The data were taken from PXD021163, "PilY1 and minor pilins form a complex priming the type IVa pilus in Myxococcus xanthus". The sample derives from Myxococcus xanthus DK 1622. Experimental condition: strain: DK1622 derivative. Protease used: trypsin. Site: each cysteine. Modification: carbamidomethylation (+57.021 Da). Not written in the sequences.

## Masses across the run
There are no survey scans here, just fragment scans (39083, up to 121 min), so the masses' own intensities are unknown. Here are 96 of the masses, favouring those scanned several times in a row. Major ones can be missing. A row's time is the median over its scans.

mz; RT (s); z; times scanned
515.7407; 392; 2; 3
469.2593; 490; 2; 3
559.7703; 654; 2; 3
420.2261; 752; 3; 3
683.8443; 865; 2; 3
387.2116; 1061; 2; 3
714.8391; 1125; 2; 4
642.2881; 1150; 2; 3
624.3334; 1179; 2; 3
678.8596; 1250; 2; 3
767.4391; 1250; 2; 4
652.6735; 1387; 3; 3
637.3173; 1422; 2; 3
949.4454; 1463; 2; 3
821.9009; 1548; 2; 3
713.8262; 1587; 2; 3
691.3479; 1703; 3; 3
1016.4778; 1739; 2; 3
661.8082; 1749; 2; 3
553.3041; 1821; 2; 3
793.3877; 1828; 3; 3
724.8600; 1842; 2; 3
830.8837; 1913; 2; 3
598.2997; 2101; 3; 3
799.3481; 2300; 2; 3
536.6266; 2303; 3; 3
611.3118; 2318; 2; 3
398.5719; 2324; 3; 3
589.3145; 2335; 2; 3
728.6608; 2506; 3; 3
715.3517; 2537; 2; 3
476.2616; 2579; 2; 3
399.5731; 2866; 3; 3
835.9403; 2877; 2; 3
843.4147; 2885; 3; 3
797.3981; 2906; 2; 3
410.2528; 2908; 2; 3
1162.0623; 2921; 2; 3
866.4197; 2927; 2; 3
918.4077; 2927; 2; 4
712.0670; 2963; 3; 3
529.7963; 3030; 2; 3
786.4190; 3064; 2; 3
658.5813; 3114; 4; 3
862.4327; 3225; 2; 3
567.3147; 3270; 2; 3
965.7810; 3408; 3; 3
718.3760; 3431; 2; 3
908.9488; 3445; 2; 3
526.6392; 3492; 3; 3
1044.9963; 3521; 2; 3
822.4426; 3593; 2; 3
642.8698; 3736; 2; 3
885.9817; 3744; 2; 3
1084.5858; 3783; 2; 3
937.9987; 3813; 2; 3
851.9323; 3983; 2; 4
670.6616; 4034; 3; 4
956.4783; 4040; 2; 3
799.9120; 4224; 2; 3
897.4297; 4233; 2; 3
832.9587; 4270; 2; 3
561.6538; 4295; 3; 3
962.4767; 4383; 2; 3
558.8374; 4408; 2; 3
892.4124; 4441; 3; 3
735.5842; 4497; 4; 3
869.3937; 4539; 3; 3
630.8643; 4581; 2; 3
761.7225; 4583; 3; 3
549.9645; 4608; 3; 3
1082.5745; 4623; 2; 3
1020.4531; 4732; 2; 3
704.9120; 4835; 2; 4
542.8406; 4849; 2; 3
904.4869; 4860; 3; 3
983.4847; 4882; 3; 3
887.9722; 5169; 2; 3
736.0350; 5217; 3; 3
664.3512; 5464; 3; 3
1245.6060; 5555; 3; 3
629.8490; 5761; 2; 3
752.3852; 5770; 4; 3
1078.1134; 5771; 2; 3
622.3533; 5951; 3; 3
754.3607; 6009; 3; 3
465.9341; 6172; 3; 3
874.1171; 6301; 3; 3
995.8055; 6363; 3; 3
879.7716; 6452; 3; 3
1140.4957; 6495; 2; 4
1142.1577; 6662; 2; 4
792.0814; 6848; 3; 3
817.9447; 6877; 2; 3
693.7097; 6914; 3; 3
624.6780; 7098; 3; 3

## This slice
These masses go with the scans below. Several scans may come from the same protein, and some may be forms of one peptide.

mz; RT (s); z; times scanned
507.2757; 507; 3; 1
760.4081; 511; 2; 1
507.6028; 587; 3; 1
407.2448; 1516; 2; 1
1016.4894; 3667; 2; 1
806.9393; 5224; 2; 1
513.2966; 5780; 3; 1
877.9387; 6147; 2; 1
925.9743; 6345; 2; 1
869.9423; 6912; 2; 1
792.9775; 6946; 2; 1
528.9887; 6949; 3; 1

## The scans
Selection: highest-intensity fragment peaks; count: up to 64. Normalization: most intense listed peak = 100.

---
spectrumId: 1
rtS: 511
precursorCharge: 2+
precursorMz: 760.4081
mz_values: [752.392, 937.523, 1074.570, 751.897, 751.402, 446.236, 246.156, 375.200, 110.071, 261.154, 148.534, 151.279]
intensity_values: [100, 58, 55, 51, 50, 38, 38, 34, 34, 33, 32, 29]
Marked peaks: 261.154 y2 +NK, 375.200 y3 +N, 446.236 y4 +A, 937.523 b9, 1074.570 b10 +H, 751.402 precursor-H2O++, 751.897 precursor-NH3++, 110.071 H immonium
Assignment: RPLVGNNVSHANNK
Match confidence: 0.90
Other contenders: none

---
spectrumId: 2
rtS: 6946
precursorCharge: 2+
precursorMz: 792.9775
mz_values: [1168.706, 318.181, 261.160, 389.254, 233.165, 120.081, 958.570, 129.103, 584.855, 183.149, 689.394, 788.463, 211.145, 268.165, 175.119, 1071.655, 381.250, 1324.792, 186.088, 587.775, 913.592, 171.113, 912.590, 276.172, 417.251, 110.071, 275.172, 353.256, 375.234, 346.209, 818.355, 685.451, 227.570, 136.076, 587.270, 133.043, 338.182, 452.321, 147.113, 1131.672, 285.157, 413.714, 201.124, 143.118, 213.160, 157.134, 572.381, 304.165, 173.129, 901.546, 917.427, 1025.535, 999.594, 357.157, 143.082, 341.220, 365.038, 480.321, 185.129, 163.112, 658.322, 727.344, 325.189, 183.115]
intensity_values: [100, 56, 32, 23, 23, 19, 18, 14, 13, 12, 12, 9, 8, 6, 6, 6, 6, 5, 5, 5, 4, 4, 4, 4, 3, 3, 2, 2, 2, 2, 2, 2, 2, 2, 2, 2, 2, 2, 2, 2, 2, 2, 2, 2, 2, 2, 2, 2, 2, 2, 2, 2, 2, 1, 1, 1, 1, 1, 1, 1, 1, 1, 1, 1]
Marked peaks: 175.119 y1 +R, 375.234 y3 +IS, 689.394 y6 +SQV, 788.463 y7 +V, 901.546 y8 +L, 958.570 y9 +G, 1071.655 y10 +L, 1168.706 y11 +P, 584.855 y11++, 1324.792 y13 +GV, 261.160 b2 +LF, 318.181 b3 +G, 417.251 b4 +V, 233.165 a2, 389.254 a4, 143.118 int(LG-CO), 171.113 int(LG), 173.129 int(IS-CO), 183.115 int(IS-H2O), 183.149 int(PL-CO), 201.124 int(IS), 211.145 int(PL), 213.160 int(LV), 268.165 int(PLG), 304.165 int(FGV), 341.220 int(QVI), 381.250 int(PLGL), 480.321 int(PLGLV), 120.081 F immonium
Assignment: LFGVPLGLVSQVISR
Match confidence: 0.99
Other contenders: none
Probable co-eluting peptide: CPVSTICVGQAASMGAVLLLAGAK [z=3] - 147.113 y1, 275.172 y3, 346.209 y4, 357.157 b3, 572.381 y6, 658.322 b6, 818.355 b7, 912.590 y10, 917.427 b8

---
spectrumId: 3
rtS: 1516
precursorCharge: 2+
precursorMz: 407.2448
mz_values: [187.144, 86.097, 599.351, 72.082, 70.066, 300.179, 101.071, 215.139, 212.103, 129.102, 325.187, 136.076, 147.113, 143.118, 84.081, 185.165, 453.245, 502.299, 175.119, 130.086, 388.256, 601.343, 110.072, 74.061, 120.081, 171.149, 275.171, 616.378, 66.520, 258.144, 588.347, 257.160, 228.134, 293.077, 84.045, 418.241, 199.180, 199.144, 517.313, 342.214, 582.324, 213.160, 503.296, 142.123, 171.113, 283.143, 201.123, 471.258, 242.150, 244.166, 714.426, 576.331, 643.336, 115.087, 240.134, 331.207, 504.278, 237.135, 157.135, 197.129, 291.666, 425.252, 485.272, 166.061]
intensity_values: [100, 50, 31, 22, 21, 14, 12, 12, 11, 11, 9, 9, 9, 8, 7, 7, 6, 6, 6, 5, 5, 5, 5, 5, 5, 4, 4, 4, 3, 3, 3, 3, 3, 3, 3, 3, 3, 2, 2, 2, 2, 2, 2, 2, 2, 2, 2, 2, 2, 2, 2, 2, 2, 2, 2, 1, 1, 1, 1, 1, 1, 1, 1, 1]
Marked peaks: 147.113 y1 +K, 275.171 y2 +Q, 388.256 y3 +L, 502.299 y4 +N, 599.351 y5 +P, 300.179 y5++, 215.139 b2 +TL, 129.102 y1-H2O, 130.086 y1-NH3, 257.160 y2-H2O, 258.144 y2-NH3, 485.272 y4-NH3, 582.324 y5-NH3, 291.666 y5-NH3++, 197.129 b2-H2O, 74.061 a1, 187.144 a2, 212.103 int(PN), 242.150 int(LQ), 325.187 int(LPN), 453.245 int(PNLQ), 70.066 P immonium, 84.045 Q-NH3 immonium, 84.081 K-NH3 immonium, 86.097 L/I immonium, 101.071 Q immonium
Assignment: TLPNLQK
Match confidence: 0.99
Other contenders: none
Probable co-eluting peptide: GGLAVSGVR [z=2] - 175.119 y1, 228.134 b3, 331.207 y3, 418.241 y4, 517.313 y5, 588.347 y6

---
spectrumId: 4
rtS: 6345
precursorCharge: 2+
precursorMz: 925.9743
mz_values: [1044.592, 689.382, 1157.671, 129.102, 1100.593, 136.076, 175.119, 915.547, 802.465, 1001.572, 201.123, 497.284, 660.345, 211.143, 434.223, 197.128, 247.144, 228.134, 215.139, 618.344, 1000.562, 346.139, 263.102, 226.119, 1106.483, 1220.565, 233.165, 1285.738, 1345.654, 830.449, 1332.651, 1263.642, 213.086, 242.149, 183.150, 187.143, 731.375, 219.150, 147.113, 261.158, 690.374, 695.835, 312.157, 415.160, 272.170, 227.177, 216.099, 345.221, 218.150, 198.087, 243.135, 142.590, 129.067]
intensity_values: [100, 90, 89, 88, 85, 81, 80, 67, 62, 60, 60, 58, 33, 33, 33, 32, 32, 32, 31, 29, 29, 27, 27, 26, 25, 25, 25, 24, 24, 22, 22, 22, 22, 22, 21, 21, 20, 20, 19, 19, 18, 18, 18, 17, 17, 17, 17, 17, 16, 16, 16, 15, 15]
Marked peaks: 147.113 y1 +K, 218.150 y2 +A, 434.223 y4 +SE, 618.344 y6 +AL, 689.382 y7 +A, 802.465 y8 +L, 915.547 y9 +L, 1044.592 y10 +E, 1157.671 y11 +L, 1285.738 y12 +Q, 129.102 y1-H2O, 201.123 y2-NH3, 346.139 b3-H2O
Assignment: ESFDSQLELLAALSEAK
Match confidence: 0.99
Other contenders: none

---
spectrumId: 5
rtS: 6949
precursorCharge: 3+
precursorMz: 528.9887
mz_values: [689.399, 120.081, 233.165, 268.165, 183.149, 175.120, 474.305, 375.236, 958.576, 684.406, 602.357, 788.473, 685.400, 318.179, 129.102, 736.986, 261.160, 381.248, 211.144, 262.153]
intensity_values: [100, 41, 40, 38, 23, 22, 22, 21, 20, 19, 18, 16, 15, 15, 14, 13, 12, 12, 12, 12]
Same neutral mass as scan 2, in a different charge state and at about the same time. Shared peaks include scan 2's b2, b3, y1, y3, y6, y7 and y9.
Marked peaks: 175.120 y1 +R, 262.153 y2 +S, 375.236 y3 +I, 474.305 y4 +V, 602.357 y5 +Q, 689.399 y6 +S, 788.473 y7 +V, 958.576 y9 +GL, 261.160 b2 +LF, 318.179 b3 +G, 684.406 b7, 233.165 a2, 183.149 int(PL-CO), 211.144 int(PL), 268.165 int(PLG), 120.081 F immonium
Assignment: LFGVPLGLVSQVISR
Match confidence: 0.99
Other contenders: none

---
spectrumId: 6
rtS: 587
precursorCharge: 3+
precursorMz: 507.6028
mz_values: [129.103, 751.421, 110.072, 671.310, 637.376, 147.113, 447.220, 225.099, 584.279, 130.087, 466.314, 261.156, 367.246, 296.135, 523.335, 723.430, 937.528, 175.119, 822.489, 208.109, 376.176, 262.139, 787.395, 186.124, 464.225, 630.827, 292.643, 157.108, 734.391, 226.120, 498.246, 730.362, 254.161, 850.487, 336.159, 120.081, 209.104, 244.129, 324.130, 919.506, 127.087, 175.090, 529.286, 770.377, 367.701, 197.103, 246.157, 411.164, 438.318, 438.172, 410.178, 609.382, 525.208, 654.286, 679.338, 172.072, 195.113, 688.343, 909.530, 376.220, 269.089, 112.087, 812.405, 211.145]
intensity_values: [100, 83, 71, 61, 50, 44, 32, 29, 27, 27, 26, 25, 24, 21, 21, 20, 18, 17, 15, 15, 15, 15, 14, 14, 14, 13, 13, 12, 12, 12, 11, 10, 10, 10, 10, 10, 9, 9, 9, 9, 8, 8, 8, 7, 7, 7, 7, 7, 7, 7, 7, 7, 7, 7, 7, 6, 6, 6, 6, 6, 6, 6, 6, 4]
Compared with scan 1, this peptide measures about 0.98 Da heavier. The peaks in common include that scan's b9 and y2. Shifted by that mass: scan 1's y4 to 447.220.
Marked peaks: 147.113 y1 +K, 261.156 y2 +N, 447.220 y4 +AN(deam), 584.279 y5 +H, 292.643 y5++, 671.310 y6 +S, 336.159 y6++, 770.377 y7 +V, 254.161 b2 +RP, 367.246 b3 +L, 466.314 b4 +V, 523.335 b5 +G, 637.376 b6 +N, 751.421 b7 +N, 850.487 b8 +V, 937.528 b9 +S, 630.827 b12++ +HAN(deam), 129.103 y1-H2O, 130.087 y1-NH3, 244.129 y2-NH3, 654.286 y6-NH3, 175.119 b3-H2O++, 734.391 b7-NH3, 367.701 b7-NH3++, 919.506 b9-H2O, 529.286 b10-NH3++, 679.338 b13-NH3++, 438.318 a4, 609.382 a6, 723.430 a7, 909.530 a9, 172.072 int(GN), 197.103 int(SH-CO), 209.104 int(HA), 211.145 int(PL), 225.099 int(SH), 296.135 int(SHA), 324.130 int(HAN(deam)), 411.164 int(SHAN(deam)), 438.172 int(HAN(deam)N), 110.072 H immonium, 112.087 R-NH3 immonium
Assignment: RPLVGNNVSHAN(deam)NK
Match confidence: 0.85
Other contenders: RPLVGNNVSHANN(deam)K (confidence 0.15)
The fragments leave the site open.

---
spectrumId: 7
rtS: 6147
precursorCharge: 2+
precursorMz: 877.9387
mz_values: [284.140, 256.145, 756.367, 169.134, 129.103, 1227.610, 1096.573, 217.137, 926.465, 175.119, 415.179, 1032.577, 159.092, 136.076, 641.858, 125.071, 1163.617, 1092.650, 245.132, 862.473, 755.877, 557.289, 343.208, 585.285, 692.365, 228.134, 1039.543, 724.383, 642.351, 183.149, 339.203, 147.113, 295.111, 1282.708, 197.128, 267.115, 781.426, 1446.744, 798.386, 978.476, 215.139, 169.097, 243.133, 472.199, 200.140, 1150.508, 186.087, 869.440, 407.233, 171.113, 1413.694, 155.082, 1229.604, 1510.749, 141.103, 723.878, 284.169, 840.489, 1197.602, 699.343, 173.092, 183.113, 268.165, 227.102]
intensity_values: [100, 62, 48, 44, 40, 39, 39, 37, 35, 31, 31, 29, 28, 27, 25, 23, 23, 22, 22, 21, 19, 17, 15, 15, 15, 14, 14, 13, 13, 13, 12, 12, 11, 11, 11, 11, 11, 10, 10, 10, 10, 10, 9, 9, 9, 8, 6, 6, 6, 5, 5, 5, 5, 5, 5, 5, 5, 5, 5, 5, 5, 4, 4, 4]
Marked peaks: 147.113 y1 +K, 407.233 y3 +M(ox)L, 699.343 y5 +YE, 756.367 y6 +G, 869.440 y7 +I, 926.465 y8 +G, 1039.543 y9 +L, 1096.573 y10 +G, 1227.610 y11 +M, 1413.694 y12 +W, 1510.749 y13 +P, 755.877 y13++, 245.132 b2 +LM, 129.103 y1-H2O, 692.365 y6-CH4SO, 862.473 y8-CH4SO, 1032.577 y10-CH4SO, 1163.617 y11-CH4SO, 1446.744 y13-CH4SO, 723.878 y13-CH4SO++, 217.137 a2, 228.134 int(GLG), 415.179 int(MPW), 472.199 int(PWMG), 585.285 int(PWMGL), 136.076 Y immonium, 159.092 W immonium
Assignment: LMPWMGLGIGYEM(ox)LK
Match confidence: 0.99
Other contenders: none

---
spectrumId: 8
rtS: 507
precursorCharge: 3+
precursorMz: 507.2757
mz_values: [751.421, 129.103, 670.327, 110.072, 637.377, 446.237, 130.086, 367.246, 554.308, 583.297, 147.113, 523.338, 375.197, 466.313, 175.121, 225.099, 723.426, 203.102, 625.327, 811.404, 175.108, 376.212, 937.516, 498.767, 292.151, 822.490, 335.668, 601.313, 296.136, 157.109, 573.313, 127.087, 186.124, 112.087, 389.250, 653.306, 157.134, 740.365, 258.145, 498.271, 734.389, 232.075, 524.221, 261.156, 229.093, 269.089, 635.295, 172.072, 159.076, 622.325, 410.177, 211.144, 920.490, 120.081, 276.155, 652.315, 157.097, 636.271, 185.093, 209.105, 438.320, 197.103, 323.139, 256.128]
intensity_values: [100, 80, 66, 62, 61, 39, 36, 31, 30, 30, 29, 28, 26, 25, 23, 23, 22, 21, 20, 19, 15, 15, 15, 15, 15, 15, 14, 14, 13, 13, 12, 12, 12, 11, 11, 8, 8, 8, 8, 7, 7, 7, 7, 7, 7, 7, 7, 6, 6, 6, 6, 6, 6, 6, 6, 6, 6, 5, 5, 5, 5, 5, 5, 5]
The same neutral mass as scan 1, at another charge and at about the same time. Shared peaks include scan 1's b9, y2, y3 and y4.
Marked peaks: 147.113 y1 +K, 261.156 y2 +N, 375.197 y3 +N, 446.237 y4 +A, 583.297 y5 +H, 292.151 y5++, 670.327 y6 +S, 335.668 y6++, 367.246 b3 +RPL, 466.313 b4 +V, 523.338 b5 +G, 637.377 b6 +N, 751.421 b7 +N, 376.212 b7++, 937.516 b9 +VS, 573.313 b11++ +HA, 129.103 y1-H2O, 130.086 y1-NH3, 652.315 y6-H2O, 653.306 y6-NH3, 175.121 b3-H2O++, 734.389 b7-NH3, 920.490 b9-NH3, 438.320 a4, 723.426 a7, 157.097 int(VG), 172.072 int(GN), 197.103 int(SH-CO), 209.105 int(HA), 211.144 int(PL), 225.099 int(SH), 229.093 int(NN), 296.136 int(SHA), 410.177 int(SHAN), 110.072 H immonium, 112.087 R-NH3 immonium
Assignment: RPLVGNNVSHANNK
Match confidence: 0.99
Other contenders: none

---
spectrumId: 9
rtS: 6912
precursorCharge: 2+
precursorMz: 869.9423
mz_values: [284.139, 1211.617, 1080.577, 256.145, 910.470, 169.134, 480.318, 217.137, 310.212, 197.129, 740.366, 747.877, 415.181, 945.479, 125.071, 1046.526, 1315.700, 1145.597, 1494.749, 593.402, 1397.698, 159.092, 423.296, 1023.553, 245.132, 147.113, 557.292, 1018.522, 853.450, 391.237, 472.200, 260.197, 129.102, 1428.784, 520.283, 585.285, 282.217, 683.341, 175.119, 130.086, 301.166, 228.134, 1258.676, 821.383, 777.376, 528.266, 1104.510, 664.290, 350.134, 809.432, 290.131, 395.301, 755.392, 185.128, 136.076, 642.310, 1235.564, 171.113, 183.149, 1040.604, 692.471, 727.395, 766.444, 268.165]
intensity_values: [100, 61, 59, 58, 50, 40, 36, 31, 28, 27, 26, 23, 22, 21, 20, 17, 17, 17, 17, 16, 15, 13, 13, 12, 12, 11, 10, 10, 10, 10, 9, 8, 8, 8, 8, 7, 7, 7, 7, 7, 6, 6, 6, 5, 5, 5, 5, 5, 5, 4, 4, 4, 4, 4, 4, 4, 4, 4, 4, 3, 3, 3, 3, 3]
Against scan 7, the neutral mass is about 15.99 Da lighter. The peaks in common include scan 7's b2 and y1. Moved by the same mass: that scan's y3 to 391.237, y5 to 683.341, y6 to 740.366, y7 to 853.450, y8 to 910.470.
Marked peaks: 147.113 y1 +K, 260.197 y2 +L, 391.237 y3 +M, 520.283 y4 +E, 683.341 y5 +Y, 740.366 y6 +G, 853.450 y7 +I, 910.470 y8 +G, 1023.553 y9 +L, 1080.577 y10 +G, 1211.617 y11 +M, 1397.698 y12 +W, 1494.749 y13 +P, 747.877 y13++, 245.132 b2 +LM, 528.266 b4 +PW, 129.102 y1-H2O, 130.086 y1-NH3, 217.137 a2, 228.134 int(GLG), 350.134 int(GYE), 415.181 int(MPW), 472.200 int(PWMG), 585.285 int(PWMGL), 642.310 int(PWMGLG), 136.076 Y immonium, 159.092 W immonium
Assignment: LMPWMGLGIGYEMLK
Match confidence: 0.99
Other contenders: none

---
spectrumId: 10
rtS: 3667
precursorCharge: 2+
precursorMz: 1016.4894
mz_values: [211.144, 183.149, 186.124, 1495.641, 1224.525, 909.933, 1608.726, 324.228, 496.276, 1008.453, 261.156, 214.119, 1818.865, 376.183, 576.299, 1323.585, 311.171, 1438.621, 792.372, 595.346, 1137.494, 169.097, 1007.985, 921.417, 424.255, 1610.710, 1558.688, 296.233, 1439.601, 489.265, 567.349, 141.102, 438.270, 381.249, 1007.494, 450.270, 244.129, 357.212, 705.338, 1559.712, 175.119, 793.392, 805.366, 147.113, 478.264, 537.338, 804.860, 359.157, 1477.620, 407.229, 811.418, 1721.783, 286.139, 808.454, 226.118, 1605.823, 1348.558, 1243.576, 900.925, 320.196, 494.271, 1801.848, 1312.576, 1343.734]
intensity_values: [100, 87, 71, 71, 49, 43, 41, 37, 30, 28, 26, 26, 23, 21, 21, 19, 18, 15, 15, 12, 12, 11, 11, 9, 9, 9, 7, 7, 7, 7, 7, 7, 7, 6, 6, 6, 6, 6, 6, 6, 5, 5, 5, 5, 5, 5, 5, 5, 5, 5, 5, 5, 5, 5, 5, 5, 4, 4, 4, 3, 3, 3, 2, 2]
Marked peaks: 147.113 y1 +K, 261.156 y2 +N, 376.183 y3 +D, 489.265 y4 +I, 576.299 y5 +S, 705.338 y6 +E, 792.372 y7 +S, 921.417 y8 +E, 1008.453 y9 +S, 1137.494 y10 +E, 1224.525 y11 +S, 1323.585 y12 +V, 1438.621 y13 +D, 1495.641 y14 +G, 1608.726 y15 +I, 804.860 y15++, 1818.865 y17 +PI, 909.933 y17++, 214.119 b2 +NV, 311.171 b3 +P, 424.255 b4 +I, 537.338 b5 +I, 808.454 b8 +GDV, 244.129 y2-NH3, 359.157 y3-NH3, 1477.620 y14-H2O, 1801.848 y17-NH3, 900.925 y17-H2O++, 407.229 b4-NH3, 186.124 a2, 1007.494 precursor-H2O++, 1007.985 precursor-NH3++, 183.149 int(PI-CO), 211.144 int(PI), 286.139 int(IGD), 324.228 int(PII), 381.249 int(PIIG), 496.276 int(PIIGD), 595.346 int(PIIGDV), 805.366 y15++ M+1
Assignment: NVPIIGDVSESESESIDNK
Match confidence: 0.99
Other contenders: none

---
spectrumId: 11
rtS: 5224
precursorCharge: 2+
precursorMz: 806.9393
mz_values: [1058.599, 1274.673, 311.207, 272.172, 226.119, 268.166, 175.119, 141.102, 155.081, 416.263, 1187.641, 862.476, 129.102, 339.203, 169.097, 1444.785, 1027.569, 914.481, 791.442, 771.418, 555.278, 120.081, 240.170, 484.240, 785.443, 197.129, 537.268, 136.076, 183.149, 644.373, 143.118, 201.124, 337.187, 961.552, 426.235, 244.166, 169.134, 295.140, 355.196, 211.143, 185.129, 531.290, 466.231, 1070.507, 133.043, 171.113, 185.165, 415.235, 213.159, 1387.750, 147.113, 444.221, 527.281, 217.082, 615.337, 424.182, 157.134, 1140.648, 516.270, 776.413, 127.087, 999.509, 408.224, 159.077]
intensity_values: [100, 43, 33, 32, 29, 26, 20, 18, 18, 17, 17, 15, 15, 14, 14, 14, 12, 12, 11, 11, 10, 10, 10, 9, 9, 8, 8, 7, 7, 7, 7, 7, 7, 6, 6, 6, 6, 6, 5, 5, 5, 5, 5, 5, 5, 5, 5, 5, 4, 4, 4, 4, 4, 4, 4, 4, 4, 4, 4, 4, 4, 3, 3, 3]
Marked peaks: 175.119 y1 +R, 416.263 y3 +LQ, 531.290 y4 +D, 644.373 y5 +L, 791.442 y6 +F, 862.476 y7 +A, 961.552 y8 +V, 1058.599 y9 +P, 1187.641 y10 +E, 1274.673 y11 +S, 1387.750 y12 +L, 1444.785 y13 +G, 771.418 y14++ +P, 169.097 b2 +AP, 226.119 b3 +G, 339.203 b4 +L, 426.235 b5 +S, 555.278 b6 +E, 408.224 b5-H2O, 537.268 b6-H2O, 141.102 a2, 311.207 a4, 527.281 a6, 127.087 int(PG-CO), 143.118 int(GL-CO), 155.081 int(PG), 169.134 int(PV-CO), 171.113 int(GL), 197.129 int(PV), 201.124 int(LS), 217.082 int(SE), 268.166 int(PGL), 355.196 int(PGLS), 415.235 int(PVAF), 484.240 int(PGLSE), 120.081 F immonium
Assignment: APGLSEPVAFLDLQR
Match confidence: 0.99
Other contenders: none

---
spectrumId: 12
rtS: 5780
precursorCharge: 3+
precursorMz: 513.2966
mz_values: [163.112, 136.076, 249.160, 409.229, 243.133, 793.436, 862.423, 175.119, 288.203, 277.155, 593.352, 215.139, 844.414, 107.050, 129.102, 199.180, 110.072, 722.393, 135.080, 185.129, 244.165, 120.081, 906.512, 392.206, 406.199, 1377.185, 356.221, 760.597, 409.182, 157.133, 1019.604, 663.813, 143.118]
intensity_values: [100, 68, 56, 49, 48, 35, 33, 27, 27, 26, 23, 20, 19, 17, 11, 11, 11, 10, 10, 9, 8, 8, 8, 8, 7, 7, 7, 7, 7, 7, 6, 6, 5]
Marked peaks: 175.119 y1 +R, 409.229 y3 +PH, 593.352 y5 +AL, 722.393 y6 +E, 793.436 y7 +A, 906.512 y8 +I, 1019.604 y9 +L, 277.155 b2 +LY, 392.206 y3-NH3, 249.160 a2, 157.133 int(IA-CO), 185.129 int(IA), 215.139 int(LE-CO), 243.133 int(LE), 356.221 int(LEL), 406.199 int(YLE), 110.072 H immonium, 136.076 Y immonium
Assignment: LYLELIAEALPHR
Match confidence: 0.99
Other contenders: none

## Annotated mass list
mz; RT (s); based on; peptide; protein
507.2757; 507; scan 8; RPLVGNNVSHANNK; rpmB
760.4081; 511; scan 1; RPLVGNNVSHANNK; rpmB
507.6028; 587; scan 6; RPLVGNNVSHAN(deam)NK (site uncertain); rpmB
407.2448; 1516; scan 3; TLPNLQK; rpmB
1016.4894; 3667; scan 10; NVPIIGDVSESESESIDNK; Outer membrane protein beta-barrel domain-containing protein (Q1CVZ3)
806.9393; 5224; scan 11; APGLSEPVAFLDLQR; CheW-like domain-containing protein (Q1D3Z0)
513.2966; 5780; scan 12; LYLELIAEALPHR; CheW-like domain-containing protein (Q1D3Z0)
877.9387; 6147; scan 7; LMPWMGLGIGYEM(ox)LK; Outer membrane protein beta-barrel domain-containing protein (Q1CVZ3)
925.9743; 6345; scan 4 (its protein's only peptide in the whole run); ESFDSQLELLAALSEAK; Uncharacterized protein (Q1DDU8) (rests on one peptide)
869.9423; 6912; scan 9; LMPWMGLGIGYEMLK; Outer membrane protein beta-barrel domain-containing protein (Q1CVZ3)
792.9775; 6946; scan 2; LFGVPLGLVSQVISR; CheW-like domain-containing protein (Q1D3Z0)
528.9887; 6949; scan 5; LFGVPLGLVSQVISR; CheW-like domain-containing protein (Q1D3Z0)

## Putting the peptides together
- Scans 1, 3, 6 and 8: 2 peptides of Large ribosomal subunit protein bL28 (rpmB, Q1D8W1). These scans cover residues 11-24 and 29-35 of its 63 residues.
- Scans 2, 5, 11 and 12: 3 peptides of CheW-like domain-containing protein (MXAN_4462, Q1D3Z0). These scans cover residues 117-129, 161-175 and 254-268 of its 271 residues.
- Scans 7, 9 and 10: 2 peptides of Outer membrane protein beta-barrel domain-containing protein (MXAN_7317, Q1CVZ3). These scans cover residues 128-142 and 204-222 of its 238 residues.